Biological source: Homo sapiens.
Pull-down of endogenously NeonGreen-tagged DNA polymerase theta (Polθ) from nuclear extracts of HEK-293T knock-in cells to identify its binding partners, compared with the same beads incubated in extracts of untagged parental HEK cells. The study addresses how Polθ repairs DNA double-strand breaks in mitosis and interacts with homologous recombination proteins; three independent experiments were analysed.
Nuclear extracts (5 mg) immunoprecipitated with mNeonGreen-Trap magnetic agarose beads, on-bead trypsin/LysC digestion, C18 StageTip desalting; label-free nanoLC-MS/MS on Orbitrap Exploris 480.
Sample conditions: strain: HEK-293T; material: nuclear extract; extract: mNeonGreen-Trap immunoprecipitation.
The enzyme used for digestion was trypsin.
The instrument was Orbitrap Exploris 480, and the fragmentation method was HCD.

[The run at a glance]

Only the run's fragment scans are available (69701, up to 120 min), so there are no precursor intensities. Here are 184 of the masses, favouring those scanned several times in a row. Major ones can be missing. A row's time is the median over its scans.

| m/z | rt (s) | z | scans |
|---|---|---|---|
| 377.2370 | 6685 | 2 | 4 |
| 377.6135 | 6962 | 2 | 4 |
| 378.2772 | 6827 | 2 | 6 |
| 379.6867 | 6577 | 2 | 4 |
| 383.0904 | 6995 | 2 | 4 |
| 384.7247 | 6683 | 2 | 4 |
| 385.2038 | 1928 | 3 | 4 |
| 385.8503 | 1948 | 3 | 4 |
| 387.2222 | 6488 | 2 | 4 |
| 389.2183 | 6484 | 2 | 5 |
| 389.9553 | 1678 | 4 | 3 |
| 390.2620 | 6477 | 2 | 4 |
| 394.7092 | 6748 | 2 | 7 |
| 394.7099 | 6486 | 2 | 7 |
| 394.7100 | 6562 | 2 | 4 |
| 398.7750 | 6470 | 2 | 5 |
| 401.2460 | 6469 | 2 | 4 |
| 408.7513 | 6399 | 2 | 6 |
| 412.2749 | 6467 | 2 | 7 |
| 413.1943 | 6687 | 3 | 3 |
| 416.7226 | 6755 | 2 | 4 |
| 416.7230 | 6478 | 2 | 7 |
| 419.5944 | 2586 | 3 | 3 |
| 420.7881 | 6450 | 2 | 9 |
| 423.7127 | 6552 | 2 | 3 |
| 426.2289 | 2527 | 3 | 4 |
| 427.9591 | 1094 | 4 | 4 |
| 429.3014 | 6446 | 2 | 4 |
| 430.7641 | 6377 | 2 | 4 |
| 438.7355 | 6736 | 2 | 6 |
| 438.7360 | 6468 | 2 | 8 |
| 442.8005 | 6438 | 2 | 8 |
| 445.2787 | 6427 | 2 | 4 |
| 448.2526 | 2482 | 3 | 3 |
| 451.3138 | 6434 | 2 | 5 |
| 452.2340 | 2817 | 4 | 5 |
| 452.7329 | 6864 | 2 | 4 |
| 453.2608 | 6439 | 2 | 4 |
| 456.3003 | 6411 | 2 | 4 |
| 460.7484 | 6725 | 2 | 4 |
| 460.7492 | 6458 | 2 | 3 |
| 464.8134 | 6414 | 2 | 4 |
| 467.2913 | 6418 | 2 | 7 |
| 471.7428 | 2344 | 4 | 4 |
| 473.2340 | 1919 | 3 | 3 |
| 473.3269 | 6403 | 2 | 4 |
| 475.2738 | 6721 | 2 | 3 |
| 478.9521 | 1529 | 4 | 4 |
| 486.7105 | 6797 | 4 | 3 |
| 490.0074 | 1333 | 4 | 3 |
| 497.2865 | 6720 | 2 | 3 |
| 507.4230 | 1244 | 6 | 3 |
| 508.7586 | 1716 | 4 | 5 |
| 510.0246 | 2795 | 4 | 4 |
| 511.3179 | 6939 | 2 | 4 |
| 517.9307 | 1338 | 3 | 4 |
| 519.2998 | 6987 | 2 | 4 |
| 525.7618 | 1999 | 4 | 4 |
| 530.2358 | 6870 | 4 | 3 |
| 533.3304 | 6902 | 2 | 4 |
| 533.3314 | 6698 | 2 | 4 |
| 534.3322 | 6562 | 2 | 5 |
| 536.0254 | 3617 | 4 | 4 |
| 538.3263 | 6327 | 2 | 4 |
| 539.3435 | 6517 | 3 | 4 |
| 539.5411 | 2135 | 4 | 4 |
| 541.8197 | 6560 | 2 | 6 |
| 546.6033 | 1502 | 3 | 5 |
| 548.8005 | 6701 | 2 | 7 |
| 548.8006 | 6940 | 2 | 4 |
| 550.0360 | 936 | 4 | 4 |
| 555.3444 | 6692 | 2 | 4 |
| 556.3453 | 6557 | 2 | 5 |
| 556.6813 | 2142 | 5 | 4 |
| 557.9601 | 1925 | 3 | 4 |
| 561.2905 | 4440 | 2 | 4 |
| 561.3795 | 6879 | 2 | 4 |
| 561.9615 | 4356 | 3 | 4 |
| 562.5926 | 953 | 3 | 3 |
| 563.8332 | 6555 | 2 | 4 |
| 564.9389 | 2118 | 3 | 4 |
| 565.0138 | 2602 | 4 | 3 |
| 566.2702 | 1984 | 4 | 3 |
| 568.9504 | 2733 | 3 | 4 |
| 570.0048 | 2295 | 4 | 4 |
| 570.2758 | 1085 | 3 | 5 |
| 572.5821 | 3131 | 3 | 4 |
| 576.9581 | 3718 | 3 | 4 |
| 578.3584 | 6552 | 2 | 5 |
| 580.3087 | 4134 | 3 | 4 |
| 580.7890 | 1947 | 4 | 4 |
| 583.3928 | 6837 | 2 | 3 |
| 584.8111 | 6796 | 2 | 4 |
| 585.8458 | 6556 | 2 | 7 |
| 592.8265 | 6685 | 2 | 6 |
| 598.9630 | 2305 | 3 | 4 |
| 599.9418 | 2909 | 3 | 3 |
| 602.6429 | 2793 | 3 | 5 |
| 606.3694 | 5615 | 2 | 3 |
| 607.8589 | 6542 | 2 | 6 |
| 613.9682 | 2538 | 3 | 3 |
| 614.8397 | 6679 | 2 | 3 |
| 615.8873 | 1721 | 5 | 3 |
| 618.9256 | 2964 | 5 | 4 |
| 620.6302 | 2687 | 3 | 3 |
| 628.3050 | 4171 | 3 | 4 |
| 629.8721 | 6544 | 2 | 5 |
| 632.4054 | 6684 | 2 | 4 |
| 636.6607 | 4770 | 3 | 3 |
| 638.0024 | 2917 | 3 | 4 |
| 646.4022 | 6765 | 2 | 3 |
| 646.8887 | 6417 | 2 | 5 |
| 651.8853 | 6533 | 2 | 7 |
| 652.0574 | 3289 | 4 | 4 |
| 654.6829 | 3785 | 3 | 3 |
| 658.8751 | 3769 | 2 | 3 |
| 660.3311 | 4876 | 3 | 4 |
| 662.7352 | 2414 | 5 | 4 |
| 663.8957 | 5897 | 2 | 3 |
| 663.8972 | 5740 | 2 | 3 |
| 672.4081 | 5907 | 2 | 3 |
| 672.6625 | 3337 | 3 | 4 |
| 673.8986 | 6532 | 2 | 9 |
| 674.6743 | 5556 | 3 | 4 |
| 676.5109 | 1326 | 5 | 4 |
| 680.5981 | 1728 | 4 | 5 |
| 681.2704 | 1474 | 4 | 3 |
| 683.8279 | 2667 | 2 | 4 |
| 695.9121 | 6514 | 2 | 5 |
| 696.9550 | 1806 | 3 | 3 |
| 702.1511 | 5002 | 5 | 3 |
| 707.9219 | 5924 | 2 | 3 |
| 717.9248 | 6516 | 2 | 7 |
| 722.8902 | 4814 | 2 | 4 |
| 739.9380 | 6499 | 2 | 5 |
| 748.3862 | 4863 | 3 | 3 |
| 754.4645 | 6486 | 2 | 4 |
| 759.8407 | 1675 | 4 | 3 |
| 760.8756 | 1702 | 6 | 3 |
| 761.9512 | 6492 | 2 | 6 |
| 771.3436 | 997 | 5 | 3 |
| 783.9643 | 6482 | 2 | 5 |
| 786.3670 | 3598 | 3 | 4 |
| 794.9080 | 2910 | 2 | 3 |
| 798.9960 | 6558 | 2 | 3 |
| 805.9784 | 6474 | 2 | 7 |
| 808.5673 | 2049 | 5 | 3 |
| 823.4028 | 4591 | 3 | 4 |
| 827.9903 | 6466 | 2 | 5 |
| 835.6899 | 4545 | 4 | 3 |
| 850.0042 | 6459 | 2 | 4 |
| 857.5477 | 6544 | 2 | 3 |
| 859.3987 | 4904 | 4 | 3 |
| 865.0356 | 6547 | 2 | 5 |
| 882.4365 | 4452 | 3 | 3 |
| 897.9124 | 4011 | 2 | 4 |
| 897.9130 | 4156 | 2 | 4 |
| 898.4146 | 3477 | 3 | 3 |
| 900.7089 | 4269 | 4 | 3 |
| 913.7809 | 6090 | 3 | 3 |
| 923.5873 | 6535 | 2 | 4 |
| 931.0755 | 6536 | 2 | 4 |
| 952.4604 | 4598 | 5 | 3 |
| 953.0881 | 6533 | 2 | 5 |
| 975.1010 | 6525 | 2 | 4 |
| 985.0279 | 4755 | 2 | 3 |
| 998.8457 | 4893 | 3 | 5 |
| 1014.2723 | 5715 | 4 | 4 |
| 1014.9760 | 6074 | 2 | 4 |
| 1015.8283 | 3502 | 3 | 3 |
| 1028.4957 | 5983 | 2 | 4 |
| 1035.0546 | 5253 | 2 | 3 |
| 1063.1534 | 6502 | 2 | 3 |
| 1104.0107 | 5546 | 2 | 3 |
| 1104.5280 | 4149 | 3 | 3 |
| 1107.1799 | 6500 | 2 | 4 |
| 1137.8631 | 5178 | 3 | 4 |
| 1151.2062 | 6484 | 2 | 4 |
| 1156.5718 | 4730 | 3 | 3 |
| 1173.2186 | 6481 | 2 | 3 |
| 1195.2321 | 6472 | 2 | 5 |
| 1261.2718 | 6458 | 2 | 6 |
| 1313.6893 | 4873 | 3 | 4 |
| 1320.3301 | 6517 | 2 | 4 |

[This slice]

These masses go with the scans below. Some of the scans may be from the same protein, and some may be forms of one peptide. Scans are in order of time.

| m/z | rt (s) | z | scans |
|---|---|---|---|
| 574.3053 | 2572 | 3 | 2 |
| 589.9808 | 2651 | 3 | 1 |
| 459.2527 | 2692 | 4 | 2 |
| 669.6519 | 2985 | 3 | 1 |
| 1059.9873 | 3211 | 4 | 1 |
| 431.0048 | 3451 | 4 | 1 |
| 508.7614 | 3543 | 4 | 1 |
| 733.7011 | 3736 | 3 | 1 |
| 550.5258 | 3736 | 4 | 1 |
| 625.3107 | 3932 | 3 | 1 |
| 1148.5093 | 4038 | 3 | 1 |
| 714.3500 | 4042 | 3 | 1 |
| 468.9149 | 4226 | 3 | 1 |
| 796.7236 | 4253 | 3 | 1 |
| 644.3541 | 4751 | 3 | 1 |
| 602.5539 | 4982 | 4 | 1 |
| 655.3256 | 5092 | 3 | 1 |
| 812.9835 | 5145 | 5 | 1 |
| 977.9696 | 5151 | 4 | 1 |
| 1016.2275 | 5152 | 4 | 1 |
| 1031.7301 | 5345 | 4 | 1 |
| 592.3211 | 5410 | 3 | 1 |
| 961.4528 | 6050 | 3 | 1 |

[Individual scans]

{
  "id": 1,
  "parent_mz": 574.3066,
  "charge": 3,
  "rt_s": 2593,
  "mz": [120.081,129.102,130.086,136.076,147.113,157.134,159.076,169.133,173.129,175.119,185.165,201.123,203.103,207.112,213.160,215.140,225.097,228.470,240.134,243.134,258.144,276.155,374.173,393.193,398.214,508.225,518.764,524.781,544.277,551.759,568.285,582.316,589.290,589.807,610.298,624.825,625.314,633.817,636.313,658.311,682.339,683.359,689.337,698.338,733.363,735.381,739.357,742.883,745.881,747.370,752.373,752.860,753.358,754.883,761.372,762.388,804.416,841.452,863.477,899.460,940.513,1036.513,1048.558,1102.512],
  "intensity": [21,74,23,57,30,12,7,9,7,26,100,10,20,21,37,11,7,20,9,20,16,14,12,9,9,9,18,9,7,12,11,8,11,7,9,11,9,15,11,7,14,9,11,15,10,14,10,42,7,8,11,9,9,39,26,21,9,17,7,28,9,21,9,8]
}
Proposed peptide: LVLEMVHHNTASLEK - confident, 99%
Marked peaks:
m/z 129.10: y1-H2O
m/z 130.09: y1-NH3
m/z 147.11: y1
m/z 185.17: a2
m/z 213.16: b2
m/z 258.14: y2-H2O
m/z 276.16: y2
m/z 374.17: internal LEM
m/z 518.76: y9 2+
m/z 633.82: y11 2+
m/z 689.34: y12-H2O 2+
m/z 698.34: y12 2+
m/z 745.88: y13-H2O 2+
m/z 754.88: y13 2+
m/z 804.42: y14 2+
m/z 899.46: y8
m/z 1036.51: y9

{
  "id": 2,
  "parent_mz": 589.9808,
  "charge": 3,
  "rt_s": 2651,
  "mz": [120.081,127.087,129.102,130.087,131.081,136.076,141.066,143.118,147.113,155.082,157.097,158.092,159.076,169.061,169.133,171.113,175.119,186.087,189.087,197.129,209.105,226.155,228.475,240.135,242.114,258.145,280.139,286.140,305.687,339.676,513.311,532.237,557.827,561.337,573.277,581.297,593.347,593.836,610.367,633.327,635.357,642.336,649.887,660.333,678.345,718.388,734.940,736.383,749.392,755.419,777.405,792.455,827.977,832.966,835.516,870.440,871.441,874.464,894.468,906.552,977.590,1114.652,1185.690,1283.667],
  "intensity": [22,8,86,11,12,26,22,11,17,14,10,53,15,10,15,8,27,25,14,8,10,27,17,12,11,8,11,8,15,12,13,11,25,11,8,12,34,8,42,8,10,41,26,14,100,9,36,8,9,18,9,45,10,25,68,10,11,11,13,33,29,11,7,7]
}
Proposed peptide: ASTPKPPGTGPVPSFAEK - probable, 90%
Marked peaks:
m/z 120.08: imm F
m/z 129.10: y1-H2O
m/z 130.09: y1-NH3
m/z 131.08: a2
m/z 141.07: b2-H2O
m/z 147.11: y1
m/z 159.08: b2
m/z 242.11: b3-H2O
m/z 258.15: y2-H2O
m/z 286.14: internal STP
m/z 339.68: y6 2+
m/z 532.24: internal PSFAE
m/z 581.30: y5
m/z 633.33: y13-H2O 2+
m/z 642.34: y13 2+
m/z 660.33: y6-H2O
m/z 678.35: y6
m/z 718.39: b8-H2O
m/z 874.46: y8
m/z 894.47: b10
m/z 1283.67: y13

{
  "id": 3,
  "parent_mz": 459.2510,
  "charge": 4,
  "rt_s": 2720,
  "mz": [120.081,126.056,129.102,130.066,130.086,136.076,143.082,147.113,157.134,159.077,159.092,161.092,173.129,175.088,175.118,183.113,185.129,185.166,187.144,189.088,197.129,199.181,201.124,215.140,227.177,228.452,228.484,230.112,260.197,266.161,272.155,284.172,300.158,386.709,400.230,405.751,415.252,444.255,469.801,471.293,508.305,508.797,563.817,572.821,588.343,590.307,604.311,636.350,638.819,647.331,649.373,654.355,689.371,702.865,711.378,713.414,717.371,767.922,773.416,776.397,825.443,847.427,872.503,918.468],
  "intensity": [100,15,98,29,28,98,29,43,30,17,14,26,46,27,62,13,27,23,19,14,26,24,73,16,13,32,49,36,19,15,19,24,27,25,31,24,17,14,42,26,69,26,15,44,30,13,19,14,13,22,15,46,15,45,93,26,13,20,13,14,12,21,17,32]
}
Proposed peptide: LADINYEGRLEAVSRK - probable, 90%
Marked peaks:
m/z 129.10: y1-H2O
m/z 130.09: y1-NH3
m/z 136.08: imm Y
m/z 147.11: y1
m/z 157.13: a2
m/z 185.13: b2
m/z 300.16: b3
m/z 508.31: y9 2+
m/z 563.82: y10-H2O 2+
m/z 572.82: y10 2+
m/z 654.36: y11 2+
m/z 702.87: y12-NH3 2+
m/z 711.38: y12 2+
m/z 767.92: y13 2+
m/z 825.44: y14 2+

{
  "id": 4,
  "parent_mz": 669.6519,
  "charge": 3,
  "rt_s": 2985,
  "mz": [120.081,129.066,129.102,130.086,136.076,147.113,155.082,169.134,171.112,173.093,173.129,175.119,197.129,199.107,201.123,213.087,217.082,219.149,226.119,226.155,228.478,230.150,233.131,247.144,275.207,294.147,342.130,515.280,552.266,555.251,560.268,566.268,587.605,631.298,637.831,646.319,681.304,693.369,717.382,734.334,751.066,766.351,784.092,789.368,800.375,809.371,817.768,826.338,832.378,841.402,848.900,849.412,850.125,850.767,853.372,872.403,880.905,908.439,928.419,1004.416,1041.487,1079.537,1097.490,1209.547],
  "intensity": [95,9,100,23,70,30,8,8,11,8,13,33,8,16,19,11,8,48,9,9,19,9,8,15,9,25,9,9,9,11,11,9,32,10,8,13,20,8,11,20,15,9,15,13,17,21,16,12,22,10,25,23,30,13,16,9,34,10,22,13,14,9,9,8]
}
Proposed peptide: VFPPDEIEQVSNKDDM(ox)K - probable, 90%
Marked peaks:
m/z 120.08: imm F
m/z 129.10: y1-H2O
m/z 130.09: y1-NH3
m/z 147.11: y1
m/z 219.15: a2
m/z 230.15: y2-CH4SO
m/z 247.14: b2
m/z 294.15: y2
m/z 342.13: internal PDE
m/z 552.27: internal PPDEI
m/z 555.25: y14 3+
m/z 587.61: y15 3+
m/z 681.30: internal PPDEIE
m/z 800.38: y14-CH4SO 2+
m/z 832.38: y14 2+
m/z 848.90: y15-CH4SO 2+
m/z 853.37: y7
m/z 880.91: y15 2+
m/z 1209.55: y10

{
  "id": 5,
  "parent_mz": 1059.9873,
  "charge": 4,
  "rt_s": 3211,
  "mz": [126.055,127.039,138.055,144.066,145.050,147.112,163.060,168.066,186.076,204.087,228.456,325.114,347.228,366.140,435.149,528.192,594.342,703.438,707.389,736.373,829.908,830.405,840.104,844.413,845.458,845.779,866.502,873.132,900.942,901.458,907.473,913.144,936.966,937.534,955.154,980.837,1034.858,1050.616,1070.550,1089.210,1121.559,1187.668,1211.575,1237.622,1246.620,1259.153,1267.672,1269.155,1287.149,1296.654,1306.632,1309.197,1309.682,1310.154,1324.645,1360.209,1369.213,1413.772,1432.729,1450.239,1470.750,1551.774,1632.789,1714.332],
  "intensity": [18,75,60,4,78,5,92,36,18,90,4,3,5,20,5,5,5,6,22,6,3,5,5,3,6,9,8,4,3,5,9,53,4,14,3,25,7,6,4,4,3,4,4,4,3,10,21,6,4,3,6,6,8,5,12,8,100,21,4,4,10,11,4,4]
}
Proposed peptide: LSGNNLHN(HexNAc2Hex8)ASIPEHLAYGSVITVK - probable, 90%
Marked peaks:
m/z 138.06: oxonium HexNAc fragment
m/z 144.07: oxonium HexNAc fragment
m/z 147.11: y1
m/z 168.07: oxonium HexNAc-2H2O
m/z 186.08: oxonium HexNAc-H2O
m/z 204.09: oxonium HexNAc
m/z 347.23: y3
m/z 366.14: oxonium HexHexNAc
m/z 528.19: oxonium Hex2HexNAc
m/z 594.34: y11 2+
m/z 703.44: y7
m/z 707.39: y13 2+
m/z 736.37: b7
m/z 866.50: y8
m/z 913.14: Y1 3+
m/z 937.53: y9
m/z 980.84: Y2 3+
m/z 1034.86: Y3 3+
m/z 1050.62: y10
m/z 1121.56: b11
m/z 1187.67: y11
m/z 1267.67: Y0 2+
m/z 1369.21: Y1 2+
m/z 1413.77: y13
m/z 1470.75: Y2 2+
m/z 1551.77: Y3 2+
m/z 1632.79: Y4 2+

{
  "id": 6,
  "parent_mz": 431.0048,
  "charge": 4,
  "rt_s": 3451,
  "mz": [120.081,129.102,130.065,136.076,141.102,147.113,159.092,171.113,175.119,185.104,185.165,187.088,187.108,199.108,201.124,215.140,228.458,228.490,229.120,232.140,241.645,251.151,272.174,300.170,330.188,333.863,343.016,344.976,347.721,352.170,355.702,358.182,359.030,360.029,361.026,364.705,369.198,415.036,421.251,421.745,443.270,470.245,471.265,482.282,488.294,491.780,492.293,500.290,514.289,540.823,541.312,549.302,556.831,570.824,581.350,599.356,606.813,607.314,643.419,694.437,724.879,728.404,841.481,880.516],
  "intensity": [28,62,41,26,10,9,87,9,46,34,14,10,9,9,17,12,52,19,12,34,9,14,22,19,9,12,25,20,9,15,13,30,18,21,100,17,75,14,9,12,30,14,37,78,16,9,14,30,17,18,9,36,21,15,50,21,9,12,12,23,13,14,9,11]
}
Proposed peptide: RNSLKELWLVIHGR - confident, 99%
Marked peaks:
m/z 159.09: imm W
m/z 175.12: y1
m/z 185.10: y3 2+
m/z 201.12: internal SL
m/z 232.14: y2
m/z 241.65: y4 2+
m/z 251.15: internal IH
m/z 272.17: internal LW-CO
m/z 300.17: internal LW
m/z 330.19: a3
m/z 347.72: y6 2+
m/z 352.17: y3-NH3
m/z 355.70: b6-H2O 2+
m/z 358.18: b3
m/z 364.71: b6 2+
m/z 369.20: y3
m/z 421.25: b7 2+
m/z 443.27: a4
m/z 471.27: b4
m/z 482.28: y4
m/z 514.29: b8 2+
m/z 570.82: b9 2+
m/z 581.35: y5
m/z 599.36: b5
m/z 694.44: y6
m/z 728.40: b6
m/z 841.48: b7
m/z 880.52: y7

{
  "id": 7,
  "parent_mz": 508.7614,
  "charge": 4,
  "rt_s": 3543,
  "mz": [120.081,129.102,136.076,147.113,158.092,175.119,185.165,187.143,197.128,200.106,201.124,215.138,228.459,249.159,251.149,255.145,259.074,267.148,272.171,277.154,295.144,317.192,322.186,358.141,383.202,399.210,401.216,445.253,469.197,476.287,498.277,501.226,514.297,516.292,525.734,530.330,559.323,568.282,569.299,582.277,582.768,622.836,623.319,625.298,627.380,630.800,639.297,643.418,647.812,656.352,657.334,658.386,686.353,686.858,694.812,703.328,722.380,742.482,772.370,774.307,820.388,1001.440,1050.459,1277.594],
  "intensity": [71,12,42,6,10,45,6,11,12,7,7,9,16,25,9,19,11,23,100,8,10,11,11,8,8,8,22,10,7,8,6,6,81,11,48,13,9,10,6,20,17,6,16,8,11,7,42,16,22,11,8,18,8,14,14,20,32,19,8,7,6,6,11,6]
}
Proposed peptide: LYSDRHYDLNQLLEPR - confident, 99%
Marked peaks:
m/z 136.08: imm Y
m/z 158.09: y1-NH3
m/z 175.12: y1
m/z 249.16: a2
m/z 255.15: y2-NH3
m/z 272.17: y2
m/z 277.15: b2
m/z 383.20: y3-H2O
m/z 401.22: y3
m/z 514.30: y4
m/z 525.73: b8 2+
m/z 582.28: b9 2+
m/z 627.38: y5
m/z 639.30: b10 2+
m/z 694.81: b11-NH3 2+
m/z 703.33: b11 2+
m/z 772.37: b6
m/z 1050.46: b8
m/z 1277.59: b10

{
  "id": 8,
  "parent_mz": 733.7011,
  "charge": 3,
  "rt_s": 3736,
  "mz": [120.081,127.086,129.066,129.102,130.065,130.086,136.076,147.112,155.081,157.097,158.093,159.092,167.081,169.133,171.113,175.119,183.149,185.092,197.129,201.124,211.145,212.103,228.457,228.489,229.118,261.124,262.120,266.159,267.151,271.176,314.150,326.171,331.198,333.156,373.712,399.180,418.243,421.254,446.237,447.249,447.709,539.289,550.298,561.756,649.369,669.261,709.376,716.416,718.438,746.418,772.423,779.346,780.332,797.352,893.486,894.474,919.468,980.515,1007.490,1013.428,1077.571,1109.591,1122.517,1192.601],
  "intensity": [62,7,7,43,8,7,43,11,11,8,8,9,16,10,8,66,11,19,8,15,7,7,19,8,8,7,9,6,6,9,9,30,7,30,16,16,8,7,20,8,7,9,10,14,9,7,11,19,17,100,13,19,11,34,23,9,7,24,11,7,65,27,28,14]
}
Proposed peptide: KHNTNSDPLDPSFPVEFVR - confident, 99%
Marked peaks:
m/z 120.08: imm F
m/z 157.10: internal PS-CO
m/z 158.09: y1-NH3
m/z 167.08: internal PS-H2O
m/z 169.13: internal PV-CO
m/z 175.12: y1
m/z 183.15: internal PL-CO
m/z 185.09: internal PS
m/z 197.13: internal PV
m/z 201.12: internal LD-CO
m/z 211.15: internal PL
m/z 229.12: internal LD
m/z 266.16: b2
m/z 326.17: internal DPL
m/z 333.16: b6-NH3 2+
m/z 373.71: y6 2+
m/z 399.18: b7 2+
m/z 421.25: y3
m/z 447.25: y7 2+
m/z 447.71: b8 2+
m/z 539.29: y9 2+
m/z 550.30: y4
m/z 561.76: b10 2+
m/z 649.37: y5
m/z 746.42: y6
m/z 779.35: b7-H2O
m/z 780.33: b7-NH3
m/z 797.35: b7
m/z 893.49: y7
m/z 980.52: y8
m/z 1007.49: b9
m/z 1077.57: y9
m/z 1122.52: b10
m/z 1192.60: y10

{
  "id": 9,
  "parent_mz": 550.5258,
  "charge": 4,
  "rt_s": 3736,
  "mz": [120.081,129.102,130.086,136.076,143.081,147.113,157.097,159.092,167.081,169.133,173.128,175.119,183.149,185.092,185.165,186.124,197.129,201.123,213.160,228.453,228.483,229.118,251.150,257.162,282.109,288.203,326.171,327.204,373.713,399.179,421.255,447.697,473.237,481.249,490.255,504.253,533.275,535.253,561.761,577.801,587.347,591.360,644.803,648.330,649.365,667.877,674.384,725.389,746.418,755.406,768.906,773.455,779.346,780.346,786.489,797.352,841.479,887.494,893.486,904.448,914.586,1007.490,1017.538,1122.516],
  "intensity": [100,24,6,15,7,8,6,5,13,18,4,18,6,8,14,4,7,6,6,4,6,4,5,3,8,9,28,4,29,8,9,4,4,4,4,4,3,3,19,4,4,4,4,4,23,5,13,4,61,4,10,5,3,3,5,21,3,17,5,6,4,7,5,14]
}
The same neutral mass as scan 8, in a different charge state and at about the same time. Shared peaks include scan 8's b10, b10 2+, y1, y3, y5, y6, y6 2+ and y7.
Proposed peptide: KHNTNSDPLDPSFPVEFVR - confident, 99%
Marked peaks:
m/z 120.08: imm F
m/z 157.10: internal PS-CO
m/z 167.08: internal PS-H2O
m/z 169.13: internal PV-CO
m/z 175.12: y1
m/z 185.09: internal PS
m/z 197.13: internal PV
m/z 201.12: internal LD-CO
m/z 229.12: internal LD
m/z 257.16: y2-NH3
m/z 326.17: internal DPL
m/z 373.71: y6 2+
m/z 399.18: b7 2+
m/z 421.26: y3
m/z 473.24: internal FPVE
m/z 481.25: b4
m/z 504.25: b9 2+
m/z 533.28: y4-NH3
m/z 561.76: b10 2+
m/z 644.80: b12-H2O 2+
m/z 649.37: y5
m/z 746.42: y6
m/z 779.35: b7-H2O
m/z 780.35: b7-H2O isotope
m/z 797.35: b7
m/z 893.49: y7
m/z 1007.49: b9
m/z 1122.52: b10
Likely also present: IVNVSLADLR [z=2] - b2 213.16, y2 288.20, b3 327.20, y5 587.35, y6 674.38, y7 773.46, y8 887.49

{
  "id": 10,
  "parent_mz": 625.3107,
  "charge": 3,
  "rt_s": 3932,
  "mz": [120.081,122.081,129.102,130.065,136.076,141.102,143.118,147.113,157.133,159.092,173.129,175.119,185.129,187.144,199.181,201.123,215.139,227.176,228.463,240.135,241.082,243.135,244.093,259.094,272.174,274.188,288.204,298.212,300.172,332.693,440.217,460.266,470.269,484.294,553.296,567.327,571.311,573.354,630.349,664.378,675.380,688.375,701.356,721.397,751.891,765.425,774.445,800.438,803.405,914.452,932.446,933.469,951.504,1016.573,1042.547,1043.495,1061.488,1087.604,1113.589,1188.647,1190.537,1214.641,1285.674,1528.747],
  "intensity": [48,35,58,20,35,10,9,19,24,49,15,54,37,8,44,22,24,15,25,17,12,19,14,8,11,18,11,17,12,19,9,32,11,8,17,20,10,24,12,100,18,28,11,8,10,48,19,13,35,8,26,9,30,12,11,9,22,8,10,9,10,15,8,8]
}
Proposed peptide: EKEAILEEEDDLWVR - confident, 99%
Marked peaks:
m/z 159.09: imm W
m/z 175.12: y1
m/z 240.14: b2-H2O
m/z 274.19: y2
m/z 440.22: b4-H2O
m/z 460.27: y3
m/z 553.30: b5-H2O
m/z 571.31: b5
m/z 573.35: y4
m/z 688.38: y5
m/z 803.41: y6
m/z 932.45: y7
m/z 1043.50: y8-H2O
m/z 1061.49: y8
m/z 1190.54: y9
Likely also present: ALLWTPPPTPR [z=2] - b2 185.13, y2 272.17, b3 298.21, y4 470.27, b4 484.29, y5 567.33, y6 664.38, y7 765.43, y8 951.50

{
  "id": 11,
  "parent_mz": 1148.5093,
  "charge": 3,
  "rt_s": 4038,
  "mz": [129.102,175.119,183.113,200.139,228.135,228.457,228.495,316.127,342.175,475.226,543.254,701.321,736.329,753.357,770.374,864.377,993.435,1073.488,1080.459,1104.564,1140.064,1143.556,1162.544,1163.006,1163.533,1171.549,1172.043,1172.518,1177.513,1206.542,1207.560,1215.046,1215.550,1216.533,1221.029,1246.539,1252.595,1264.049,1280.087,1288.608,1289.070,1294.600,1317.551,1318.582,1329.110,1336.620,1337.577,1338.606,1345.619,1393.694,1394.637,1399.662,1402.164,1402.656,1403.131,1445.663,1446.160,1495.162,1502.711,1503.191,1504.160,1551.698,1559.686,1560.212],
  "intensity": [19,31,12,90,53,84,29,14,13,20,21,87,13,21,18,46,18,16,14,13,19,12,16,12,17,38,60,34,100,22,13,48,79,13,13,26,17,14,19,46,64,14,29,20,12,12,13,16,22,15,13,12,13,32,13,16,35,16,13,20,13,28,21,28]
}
Proposed peptide: NLNNSNLFSPVNRDSENLAS(ph)PSEYPENGER - confident, 98%
Marked peaks:
m/z 175.12: y1
m/z 200.14: a2
m/z 228.14: b2
m/z 316.13: internal NNS
m/z 342.18: b3
m/z 475.23: y4
m/z 543.25: b5
m/z 701.32: y6
m/z 753.36: b7-NH3
m/z 770.37: b7
m/z 864.38: y7
m/z 993.44: y8
m/z 1080.46: y9
m/z 1163.01: y20-H2O 2+
m/z 1171.55: y21-H3PO4 2+
m/z 1172.04: y21-H3PO4 2+ isotope
m/z 1177.51: y10
m/z 1215.05: y22-H3PO4 2+
m/z 1215.55: y22-H3PO4 2+ isotope
m/z 1246.54: y11-H3PO4
m/z 1264.05: y22 2+
m/z 1337.58: y23 2+
m/z 1402.16: y25-H3PO4 2+
m/z 1402.66: y25-H3PO4 2+ isotope
m/z 1445.66: y26-H3PO4 2+
m/z 1446.16: y26-H3PO4 2+ isotope

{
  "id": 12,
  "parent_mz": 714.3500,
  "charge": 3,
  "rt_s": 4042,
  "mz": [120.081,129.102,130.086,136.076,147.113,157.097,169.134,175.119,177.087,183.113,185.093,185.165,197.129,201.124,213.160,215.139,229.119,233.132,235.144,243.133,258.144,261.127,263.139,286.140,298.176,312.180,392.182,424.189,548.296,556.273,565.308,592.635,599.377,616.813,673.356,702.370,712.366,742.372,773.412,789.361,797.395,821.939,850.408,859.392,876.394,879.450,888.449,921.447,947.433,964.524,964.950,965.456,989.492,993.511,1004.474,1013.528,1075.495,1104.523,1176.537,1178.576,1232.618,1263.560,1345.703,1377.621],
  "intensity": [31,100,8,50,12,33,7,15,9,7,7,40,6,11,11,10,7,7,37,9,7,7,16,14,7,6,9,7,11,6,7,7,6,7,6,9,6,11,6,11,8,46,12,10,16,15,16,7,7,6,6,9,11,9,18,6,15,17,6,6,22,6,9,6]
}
Proposed peptide: VIEYTDLEKEAPWEYQK - probable, 90%
Marked peaks:
m/z 129.10: y1-H2O
m/z 130.09: y1-NH3
m/z 136.08: imm Y
m/z 147.11: y1
m/z 185.17: a2
m/z 213.16: b2
m/z 258.14: y2-NH3
m/z 850.41: y6
m/z 921.45: y7
m/z 964.95: y15 2+
m/z 965.46: y15 2+ isotope
m/z 1178.58: y9
Likely also present: GVEVDPSLIKDTWHQVYR [z=3] - b2 157.10, y1 175.12, b3 286.14, y4 565.31, y5 702.37, y6 888.45, y7 989.49, y8 1104.52, y9 1232.62, y10 1345.70

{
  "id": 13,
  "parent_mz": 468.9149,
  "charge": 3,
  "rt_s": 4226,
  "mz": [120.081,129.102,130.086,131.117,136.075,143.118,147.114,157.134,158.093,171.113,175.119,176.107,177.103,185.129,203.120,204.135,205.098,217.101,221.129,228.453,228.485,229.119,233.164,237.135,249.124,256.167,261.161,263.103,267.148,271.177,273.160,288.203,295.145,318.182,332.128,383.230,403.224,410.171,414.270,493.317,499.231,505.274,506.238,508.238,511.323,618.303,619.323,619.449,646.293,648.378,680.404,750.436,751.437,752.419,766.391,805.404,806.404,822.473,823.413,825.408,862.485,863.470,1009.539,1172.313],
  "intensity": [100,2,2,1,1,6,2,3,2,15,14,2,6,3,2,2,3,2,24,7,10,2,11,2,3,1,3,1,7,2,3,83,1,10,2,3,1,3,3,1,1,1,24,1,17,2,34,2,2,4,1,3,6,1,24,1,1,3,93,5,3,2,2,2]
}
Proposed peptide: TFFFDVHPPLGK - confident, 99%
Marked peaks:
m/z 120.08: imm F
m/z 129.10: y1-H2O
m/z 130.09: y1-NH3
m/z 147.11: y1
m/z 204.14: y2
m/z 221.13: a2
m/z 249.12: b2
m/z 256.17: y5 2+
m/z 410.17: internal FFD
m/z 414.27: y4
m/z 499.23: internal FDVH
m/z 505.27: y9 2+
m/z 511.32: y5
m/z 648.38: y6
m/z 862.49: y8
m/z 1009.54: y9

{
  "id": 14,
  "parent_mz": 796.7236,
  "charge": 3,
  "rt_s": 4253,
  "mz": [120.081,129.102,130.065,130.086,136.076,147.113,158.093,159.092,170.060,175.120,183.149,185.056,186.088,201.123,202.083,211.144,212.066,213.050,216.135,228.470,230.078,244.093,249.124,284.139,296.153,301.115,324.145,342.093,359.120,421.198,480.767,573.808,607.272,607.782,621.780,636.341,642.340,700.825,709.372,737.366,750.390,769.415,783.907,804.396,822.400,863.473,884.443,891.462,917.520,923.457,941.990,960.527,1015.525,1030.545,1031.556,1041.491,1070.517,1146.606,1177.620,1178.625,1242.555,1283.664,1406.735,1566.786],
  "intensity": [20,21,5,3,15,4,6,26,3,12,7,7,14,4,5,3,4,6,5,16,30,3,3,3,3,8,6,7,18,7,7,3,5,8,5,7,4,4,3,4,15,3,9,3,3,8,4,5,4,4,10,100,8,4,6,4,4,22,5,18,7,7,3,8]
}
Proposed peptide: DNEFTSKPWHWPINYQGLR - confident, 99%
Marked peaks:
m/z 120.08: imm F
m/z 136.08: imm Y
m/z 158.09: y1-NH3
m/z 159.09: imm W
m/z 175.12: y1
m/z 183.15: internal PI-CO
m/z 186.09: internal QG
m/z 202.08: a2
m/z 211.14: internal PI
m/z 212.07: b2-H2O
m/z 213.05: b2-NH3
m/z 216.14: internal SK
m/z 230.08: b2
m/z 244.09: internal NE
m/z 249.12: internal FT
m/z 284.14: internal PW
m/z 296.15: internal WH-CO
m/z 324.15: internal WH
m/z 342.09: b3-NH3
m/z 359.12: b3
m/z 421.20: internal PWH
m/z 480.77: y8 2+
m/z 573.81: y9 2+
m/z 621.78: b10 2+
m/z 636.34: y5
m/z 642.34: y10 2+
m/z 750.39: y6
m/z 783.91: y12 2+
m/z 863.47: y7
m/z 891.46: y14 2+
m/z 941.99: y15 2+
m/z 960.53: y8
m/z 1015.53: y16 2+
m/z 1146.61: y9
m/z 1242.56: b10
m/z 1283.66: y10
m/z 1566.79: y12

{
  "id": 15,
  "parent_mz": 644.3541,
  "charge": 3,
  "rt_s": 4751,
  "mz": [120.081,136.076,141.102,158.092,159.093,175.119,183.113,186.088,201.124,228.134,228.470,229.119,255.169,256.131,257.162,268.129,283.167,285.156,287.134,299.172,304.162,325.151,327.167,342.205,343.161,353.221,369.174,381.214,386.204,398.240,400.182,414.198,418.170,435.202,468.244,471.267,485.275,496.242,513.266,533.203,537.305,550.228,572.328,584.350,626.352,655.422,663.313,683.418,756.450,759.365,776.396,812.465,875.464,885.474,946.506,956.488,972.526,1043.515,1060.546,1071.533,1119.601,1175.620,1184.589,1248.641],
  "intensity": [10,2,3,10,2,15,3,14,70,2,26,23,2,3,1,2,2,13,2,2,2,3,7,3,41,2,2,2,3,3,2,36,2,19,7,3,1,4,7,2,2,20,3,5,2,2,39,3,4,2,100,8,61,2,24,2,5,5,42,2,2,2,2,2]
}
Proposed peptide: RGTGVLVEFSELAFHLR - probable, 90%
Marked peaks:
m/z 120.08: imm F
m/z 158.09: b3 2+
m/z 175.12: y1
m/z 471.27: b5
m/z 572.33: y4
m/z 584.35: b6
m/z 626.35: y5-NH3
m/z 655.42: a7
m/z 683.42: b7
m/z 756.45: y6
m/z 812.47: b8
m/z 972.53: y8
m/z 1119.60: y9
m/z 1175.62: b11
m/z 1248.64: y10
Likely also present: DINAVLIDMER [z=2] - b2 229.12, y2 304.16, b3 343.16, b4 414.20, y3 435.20, b5 513.27, y4 550.23, y5 663.31, y6 776.40, y7 875.46, y8 946.51, y9 1060.55

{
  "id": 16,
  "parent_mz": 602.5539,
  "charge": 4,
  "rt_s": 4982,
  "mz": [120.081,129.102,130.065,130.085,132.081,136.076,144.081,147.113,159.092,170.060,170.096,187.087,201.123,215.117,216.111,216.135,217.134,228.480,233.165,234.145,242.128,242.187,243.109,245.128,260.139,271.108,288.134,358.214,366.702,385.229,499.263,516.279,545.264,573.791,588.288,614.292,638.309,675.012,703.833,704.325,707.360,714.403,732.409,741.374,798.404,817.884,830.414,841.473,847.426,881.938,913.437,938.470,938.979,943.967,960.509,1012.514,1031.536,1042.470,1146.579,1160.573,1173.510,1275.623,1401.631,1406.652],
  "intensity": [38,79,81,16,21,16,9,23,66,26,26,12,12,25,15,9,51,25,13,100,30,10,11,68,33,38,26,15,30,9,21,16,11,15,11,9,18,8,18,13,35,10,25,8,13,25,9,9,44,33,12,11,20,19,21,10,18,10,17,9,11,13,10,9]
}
Proposed peptide: WTPFIKDIMEDAIDNRLDSK - confident, 99%
Marked peaks:
m/z 120.08: imm F
m/z 129.10: y1-H2O
m/z 130.09: y1-NH3
m/z 147.11: y1
m/z 159.09: imm W
m/z 216.14: y2-H2O
m/z 217.13: internal PF-CO
m/z 234.15: y2
m/z 242.19: internal IK
m/z 245.13: internal PF
m/z 260.14: a2
m/z 288.13: b2
m/z 358.21: internal PFI
m/z 366.70: y6 2+
m/z 499.26: internal IDNR
m/z 516.28: y9 2+
m/z 573.79: y10 2+
m/z 588.29: y15 3+
m/z 638.31: y11 2+
m/z 675.01: y17 3+
m/z 703.83: y12 2+
m/z 707.36: y18 3+
m/z 714.40: y6-H2O
m/z 732.41: y6
m/z 817.88: y14 2+
m/z 830.41: y7-NH3
m/z 847.43: y7
m/z 881.94: y15 2+
m/z 938.47: y16 2+
m/z 938.98: y16 2+ isotope
m/z 960.51: y8
m/z 1031.54: y9
m/z 1146.58: y10
m/z 1275.62: y11
m/z 1406.65: y12

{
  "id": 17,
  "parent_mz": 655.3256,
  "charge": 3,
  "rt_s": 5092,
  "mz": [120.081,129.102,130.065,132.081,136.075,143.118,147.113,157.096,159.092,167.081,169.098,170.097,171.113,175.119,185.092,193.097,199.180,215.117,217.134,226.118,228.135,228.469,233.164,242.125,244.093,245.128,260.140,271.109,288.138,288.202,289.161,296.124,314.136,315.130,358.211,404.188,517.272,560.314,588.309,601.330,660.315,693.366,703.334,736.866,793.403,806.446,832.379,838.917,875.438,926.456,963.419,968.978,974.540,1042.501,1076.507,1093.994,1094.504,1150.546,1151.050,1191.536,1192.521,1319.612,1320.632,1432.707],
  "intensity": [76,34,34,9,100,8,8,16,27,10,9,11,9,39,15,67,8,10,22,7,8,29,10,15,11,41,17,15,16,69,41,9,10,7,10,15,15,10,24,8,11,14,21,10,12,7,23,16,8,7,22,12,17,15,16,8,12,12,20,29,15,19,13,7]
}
Compared with scan 16, the neutral mass is about 443.23 Da lighter. Moved by the same mass: scan 16's y7 to 404.19 (y3 here), y8 to 517.27 (y4 here), y9 to 588.31 (y5 here), y10 to 703.33 (y6 here), y11 to 832.38 (y7 here).
Proposed peptide: WTPFIKDIMEDAIDNR - confident, 99%
Marked peaks:
m/z 120.08: imm F
m/z 159.09: imm W
m/z 175.12: y1
m/z 260.14: a2
m/z 289.16: y2
m/z 358.21: internal PFI
m/z 404.19: y3
m/z 517.27: y4
m/z 588.31: y5
m/z 601.33: internal PFIKD
m/z 660.32: y11 2+
m/z 703.33: y6
m/z 832.38: y7
m/z 838.92: y14 2+
m/z 963.42: y8
m/z 1076.51: y9
m/z 1191.54: y10
m/z 1432.71: y12

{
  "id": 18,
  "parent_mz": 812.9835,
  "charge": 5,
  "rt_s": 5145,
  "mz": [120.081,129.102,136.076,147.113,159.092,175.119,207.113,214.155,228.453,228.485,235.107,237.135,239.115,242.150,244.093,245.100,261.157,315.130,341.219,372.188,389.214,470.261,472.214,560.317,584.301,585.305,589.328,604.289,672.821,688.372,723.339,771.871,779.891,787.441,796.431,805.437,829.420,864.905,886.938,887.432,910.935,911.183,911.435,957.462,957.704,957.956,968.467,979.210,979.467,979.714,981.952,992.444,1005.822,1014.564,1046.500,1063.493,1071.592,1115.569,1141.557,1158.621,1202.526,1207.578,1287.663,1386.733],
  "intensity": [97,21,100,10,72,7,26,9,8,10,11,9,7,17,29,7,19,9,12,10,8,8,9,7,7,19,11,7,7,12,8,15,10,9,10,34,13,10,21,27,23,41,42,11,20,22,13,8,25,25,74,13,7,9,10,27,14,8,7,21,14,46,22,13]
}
Proposed peptide: FSWPFREPVTRDEAEDYYDVITHPMDFQTVQNK - probable, 90%
Marked peaks:
m/z 120.08: imm F
m/z 129.10: y1-H2O
m/z 136.08: imm Y
m/z 147.11: y1
m/z 159.09: imm W
m/z 207.11: a2
m/z 235.11: b2
m/z 239.12: internal TH
m/z 261.16: y2
m/z 372.19: y3-NH3
m/z 389.21: y3
m/z 472.21: internal RDEA
m/z 589.33: y5
m/z 604.29: y10 2+
m/z 672.82: y11 2+
m/z 723.34: y12 2+
m/z 779.89: y13 2+
m/z 829.42: y14 2+
m/z 886.94: y15 2+
m/z 887.43: y15 2+ isotope
m/z 968.47: y16 2+
m/z 981.95: b16 2+
m/z 1063.49: b17 2+
m/z 1202.53: b19 2+
m/z 1207.58: y10

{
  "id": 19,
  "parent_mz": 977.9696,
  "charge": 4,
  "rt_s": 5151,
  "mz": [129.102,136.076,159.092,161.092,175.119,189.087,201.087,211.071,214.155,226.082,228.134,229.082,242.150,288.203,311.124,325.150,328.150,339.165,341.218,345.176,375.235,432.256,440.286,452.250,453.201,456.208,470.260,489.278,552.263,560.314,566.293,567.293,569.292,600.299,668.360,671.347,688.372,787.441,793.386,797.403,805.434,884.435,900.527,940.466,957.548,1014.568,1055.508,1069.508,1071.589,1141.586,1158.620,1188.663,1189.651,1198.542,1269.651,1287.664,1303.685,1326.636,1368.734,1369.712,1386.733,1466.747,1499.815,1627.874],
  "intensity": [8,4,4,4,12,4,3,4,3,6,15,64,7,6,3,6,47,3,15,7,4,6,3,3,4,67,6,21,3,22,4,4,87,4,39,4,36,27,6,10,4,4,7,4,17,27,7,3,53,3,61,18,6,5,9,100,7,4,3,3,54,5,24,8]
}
Proposed peptide: STGSSQLTHKEAWEEEQEVAELLKEEFPAWYEK - possible, 60%
Marked peaks:
m/z 129.10: y1-H2O
m/z 136.08: imm Y
m/z 159.09: imm W
m/z 161.09: a2
m/z 189.09: b2
m/z 793.39: y6
m/z 940.47: y7
m/z 1069.51: y8
m/z 1198.54: y9
m/z 1326.64: y10

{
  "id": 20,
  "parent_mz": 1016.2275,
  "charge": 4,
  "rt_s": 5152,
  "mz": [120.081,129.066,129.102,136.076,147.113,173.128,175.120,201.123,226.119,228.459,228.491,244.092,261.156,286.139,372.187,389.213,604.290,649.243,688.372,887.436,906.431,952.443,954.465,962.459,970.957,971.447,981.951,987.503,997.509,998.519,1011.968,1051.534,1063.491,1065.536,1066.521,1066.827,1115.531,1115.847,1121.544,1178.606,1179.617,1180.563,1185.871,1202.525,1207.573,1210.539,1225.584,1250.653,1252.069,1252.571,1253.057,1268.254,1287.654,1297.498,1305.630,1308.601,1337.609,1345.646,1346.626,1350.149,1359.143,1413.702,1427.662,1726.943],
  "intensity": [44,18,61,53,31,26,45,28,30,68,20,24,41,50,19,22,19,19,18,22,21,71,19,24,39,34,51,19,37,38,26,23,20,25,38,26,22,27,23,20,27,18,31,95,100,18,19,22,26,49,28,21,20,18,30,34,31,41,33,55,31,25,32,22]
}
Proposed peptide: FSWPFREPVTRDEAEDYYDVITHPMDFQTVQNK at M+1 - probable, 90%
Marked peaks:
m/z 120.08: imm F
m/z 129.10: y1-H2O
m/z 136.08: imm Y
m/z 147.11: y1
m/z 261.16: y2
m/z 372.19: y3-NH3
m/z 389.21: y3
m/z 604.29: y10 2+
m/z 906.43: b22 3+
m/z 962.46: y8-NH3
m/z 981.95: b16 2+
m/z 1063.49: b17 2+
m/z 1202.53: b19 2+
m/z 1207.57: y10
m/z 1252.07: b20 2+
m/z 1252.57: b20 2+ isotope
m/z 1308.60: b21 2+
m/z 1350.15: b22-H2O 2+
m/z 1359.14: b22 2+
m/z 1427.66: b23 2+

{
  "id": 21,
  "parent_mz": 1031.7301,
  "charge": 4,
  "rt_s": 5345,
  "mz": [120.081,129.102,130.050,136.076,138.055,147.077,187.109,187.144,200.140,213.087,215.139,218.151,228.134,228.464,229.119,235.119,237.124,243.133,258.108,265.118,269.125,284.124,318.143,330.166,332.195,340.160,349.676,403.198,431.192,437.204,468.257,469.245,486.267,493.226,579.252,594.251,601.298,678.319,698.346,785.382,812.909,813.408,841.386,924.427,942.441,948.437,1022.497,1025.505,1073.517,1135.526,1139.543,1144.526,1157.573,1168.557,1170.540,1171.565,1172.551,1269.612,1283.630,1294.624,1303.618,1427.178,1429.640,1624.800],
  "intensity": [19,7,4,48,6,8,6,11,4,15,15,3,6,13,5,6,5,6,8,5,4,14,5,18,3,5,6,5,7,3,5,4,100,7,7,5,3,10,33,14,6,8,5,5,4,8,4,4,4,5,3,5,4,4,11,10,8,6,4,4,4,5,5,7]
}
Proposed peptide: CKEINISFIPHESQVYTLDVPDAFYYCYSPDPGNAK - possible, 60%
Marked peaks:
m/z 120.08: imm F
m/z 129.10: y1-H2O
m/z 136.08: imm Y
m/z 187.14: internal TL-CO
m/z 200.14: y2-H2O
m/z 213.09: internal PD
m/z 215.14: internal TL
m/z 218.15: y2
m/z 228.13: internal IN
m/z 229.12: internal LD
m/z 235.12: internal PH
m/z 237.12: internal YT-CO
m/z 243.13: internal EI
m/z 265.12: internal YT
m/z 269.13: internal PGN
m/z 284.12: internal PDA
m/z 330.17: internal TLD
m/z 332.20: y3
m/z 340.16: internal PGNA
m/z 349.68: y7 2+
m/z 431.19: internal PDAF
m/z 469.25: y5-NH3
m/z 486.27: y5
m/z 493.23: internal YTLD
m/z 579.25: internal PHESQ
m/z 601.30: y6
m/z 678.32: internal PHESQV
m/z 698.35: y7
m/z 785.38: y8
m/z 948.44: y9

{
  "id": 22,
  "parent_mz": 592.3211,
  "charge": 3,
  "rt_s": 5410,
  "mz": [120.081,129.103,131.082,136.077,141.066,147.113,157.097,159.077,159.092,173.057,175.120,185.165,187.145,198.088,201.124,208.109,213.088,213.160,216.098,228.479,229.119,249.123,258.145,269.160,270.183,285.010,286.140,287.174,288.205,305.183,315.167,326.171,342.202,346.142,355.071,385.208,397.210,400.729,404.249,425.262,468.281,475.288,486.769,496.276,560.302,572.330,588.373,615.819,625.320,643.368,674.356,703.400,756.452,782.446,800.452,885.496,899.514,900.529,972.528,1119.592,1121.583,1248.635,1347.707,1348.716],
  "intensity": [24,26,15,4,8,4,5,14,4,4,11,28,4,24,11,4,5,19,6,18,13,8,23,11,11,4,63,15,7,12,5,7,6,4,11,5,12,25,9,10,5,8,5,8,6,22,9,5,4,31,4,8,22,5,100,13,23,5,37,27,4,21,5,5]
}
Against scan 15, this peptide measures about 156.10 Da lighter. Shared peaks include that scan's y1, y4, y6, y8, y9 and y10. Shifted by that mass: scan 15's b5 to 315.17 (b4 here).
Proposed peptide: GTGVLVEFSELAFHLR - confident, 99%
Marked peaks:
m/z 120.08: imm F
m/z 131.08: a2
m/z 141.07: b2-H2O
m/z 159.08: b2
m/z 175.12: y1
m/z 198.09: b3-H2O
m/z 216.10: b3
m/z 258.15: internal TGV
m/z 270.18: internal GVL
m/z 287.17: a4
m/z 288.21: y2
m/z 315.17: b4
m/z 342.20: internal LVE
m/z 425.26: y3
m/z 486.77: y8 2+
m/z 560.30: y9 2+
m/z 572.33: y4
m/z 615.82: y10-H2O 2+
m/z 643.37: y5
m/z 674.36: y11 2+
m/z 756.45: y6
m/z 885.50: y7
m/z 972.53: y8
m/z 1119.59: y9
m/z 1248.64: y10
m/z 1347.71: y11
m/z 1348.72: y11 isotope

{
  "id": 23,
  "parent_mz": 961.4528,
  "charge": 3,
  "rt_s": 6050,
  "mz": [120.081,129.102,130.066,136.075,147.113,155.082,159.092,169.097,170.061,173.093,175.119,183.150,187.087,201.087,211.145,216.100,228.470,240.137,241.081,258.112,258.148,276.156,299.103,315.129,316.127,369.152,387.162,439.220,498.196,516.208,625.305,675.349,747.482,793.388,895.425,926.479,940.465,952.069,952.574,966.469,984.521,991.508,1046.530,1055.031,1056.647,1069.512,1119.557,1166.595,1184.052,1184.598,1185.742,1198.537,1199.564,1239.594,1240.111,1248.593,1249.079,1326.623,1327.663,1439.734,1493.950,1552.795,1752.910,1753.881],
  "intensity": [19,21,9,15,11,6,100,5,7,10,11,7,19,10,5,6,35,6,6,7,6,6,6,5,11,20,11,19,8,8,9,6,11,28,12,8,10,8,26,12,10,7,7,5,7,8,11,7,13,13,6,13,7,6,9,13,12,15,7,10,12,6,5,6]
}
Proposed peptide: EAWEEEQEVAELLKEEFPAWYEK - confident, 99%
Marked peaks:
m/z 120.08: imm F
m/z 129.10: y1-H2O
m/z 130.07: y2-NH3 2+
m/z 136.08: imm Y
m/z 147.11: y1
m/z 159.09: imm W
m/z 169.10: internal PA
m/z 173.09: a2
m/z 201.09: b2
m/z 258.15: y2-H2O
m/z 276.16: y2
m/z 316.13: internal WE
m/z 369.15: b3-H2O
m/z 387.16: b3
m/z 439.22: y3
m/z 498.20: b4-H2O
m/z 516.21: b4
m/z 625.31: y4
m/z 793.39: y6
m/z 926.48: y15 2+
m/z 940.47: y7
m/z 1046.53: y17-NH3 2+
m/z 1055.03: y17 2+
m/z 1069.51: y8
m/z 1119.56: y18 2+
m/z 1184.05: y19 2+
m/z 1198.54: y9
m/z 1239.59: y20-H2O 2+
m/z 1248.59: y20 2+
m/z 1326.62: y10
m/z 1439.73: y11
m/z 1552.80: y12
m/z 1752.91: y14

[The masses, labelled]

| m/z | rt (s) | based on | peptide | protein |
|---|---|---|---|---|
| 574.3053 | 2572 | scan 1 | LVLEMVHHNTASLEK | BAZ1B |
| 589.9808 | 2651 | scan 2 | ASTPKPPGTGPVPSFAEK | RECQL4 |
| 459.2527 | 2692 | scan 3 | LADINYEGRLEAVSRK | NUP98 |
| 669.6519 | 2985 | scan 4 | VFPPDEIEQVSNKDDM(ox)K | MTCH1 |
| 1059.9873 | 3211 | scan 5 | LSGNNLHN(HexNAc2Hex8)ASIPEHLAYGSVITVK | POMT2 |
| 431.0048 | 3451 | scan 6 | RNSLKELWLVIHGR | CYB5B |
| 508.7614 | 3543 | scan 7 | LYSDRHYDLNQLLEPR | NUP98 |
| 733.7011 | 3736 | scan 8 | KHNTNSDPLDPSFPVEFVR | POMT2 |
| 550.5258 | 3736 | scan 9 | KHNTNSDPLDPSFPVEFVR | POMT2 |
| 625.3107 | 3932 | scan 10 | EKEAILEEEDDLWVR | STXBP3 |
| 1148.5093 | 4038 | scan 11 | NLNNSNLFSPVNRDSENLAS(ph)PSEYPENGER | NUP98 |
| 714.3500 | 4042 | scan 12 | VIEYTDLEKEAPWEYQK | ABCC4 |
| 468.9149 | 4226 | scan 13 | TFFFDVHPPLGK | POMT2 |
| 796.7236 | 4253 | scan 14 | DNEFTSKPWHWPINYQGLR | POMT2 |
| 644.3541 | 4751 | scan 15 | RGTGVLVEFSELAFHLR | RECQL4 |
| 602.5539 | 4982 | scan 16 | WTPFIKDIMEDAIDNRLDSK | STXBP3 |
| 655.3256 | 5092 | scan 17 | WTPFIKDIMEDAIDNR | STXBP3 |
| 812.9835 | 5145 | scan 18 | FSWPFREPVTRDEAEDYYDVITHPMDFQTVQNK | BAZ1B |
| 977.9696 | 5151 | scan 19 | STGSSQLTHKEAWEEEQEVAELLKEEFPAWYEK (uncertain) | BAZ1B, if the peptide is right |
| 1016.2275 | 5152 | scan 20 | FSWPFREPVTRDEAEDYYDVITHPMDFQTVQNK at M+1 | BAZ1B |
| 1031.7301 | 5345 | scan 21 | CKEINISFIPHESQVYTLDVPDAFYYCYSPDPGNAK (uncertain) | STXBP3, if the peptide is right |
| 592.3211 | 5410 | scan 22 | GTGVLVEFSELAFHLR | RECQL4 |
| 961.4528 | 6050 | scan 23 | EAWEEEQEVAELLKEEFPAWYEK | BAZ1B |

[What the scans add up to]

- Scans 1, 18, 20 and 23: 3 peptides of Tyrosine-protein kinase BAZ1B (BAZ1B, Q9UIG0). These scans cover residues 64-101 and 1360-1392 of its 1483 residues. Scan 19 may belong here too.
- Scans 2, 15 and 22: 3 peptides of ATP-dependent DNA helicase Q4 (RECQL4, O94761). These scans cover residues 137-154 and 1022-1038 of its 1208 residues.
- Scans 3, 7 and 11: 3 peptides of Nuclear pore complex protein Nup98-Nup96 (NUP98, P52948). These scans cover residues 604-633, 843-858 and 1498-1513 of its 1817 residues.
- Scans 5, 8, 9, 13 and 14: 4 peptides of Protein O-mannosyl-transferase 2 (POMT2, Q9UKY4). These scans cover residues 100-111, 323-346, 389-407 and 560-578 of its 750 residues.
- Scans 10, 16 and 17: 3 peptides of Syntaxin-binding protein 3 (STXBP3, O00186). These scans cover residues 277-291 and 474-493 of its 592 residues. Scan 21 may belong here too.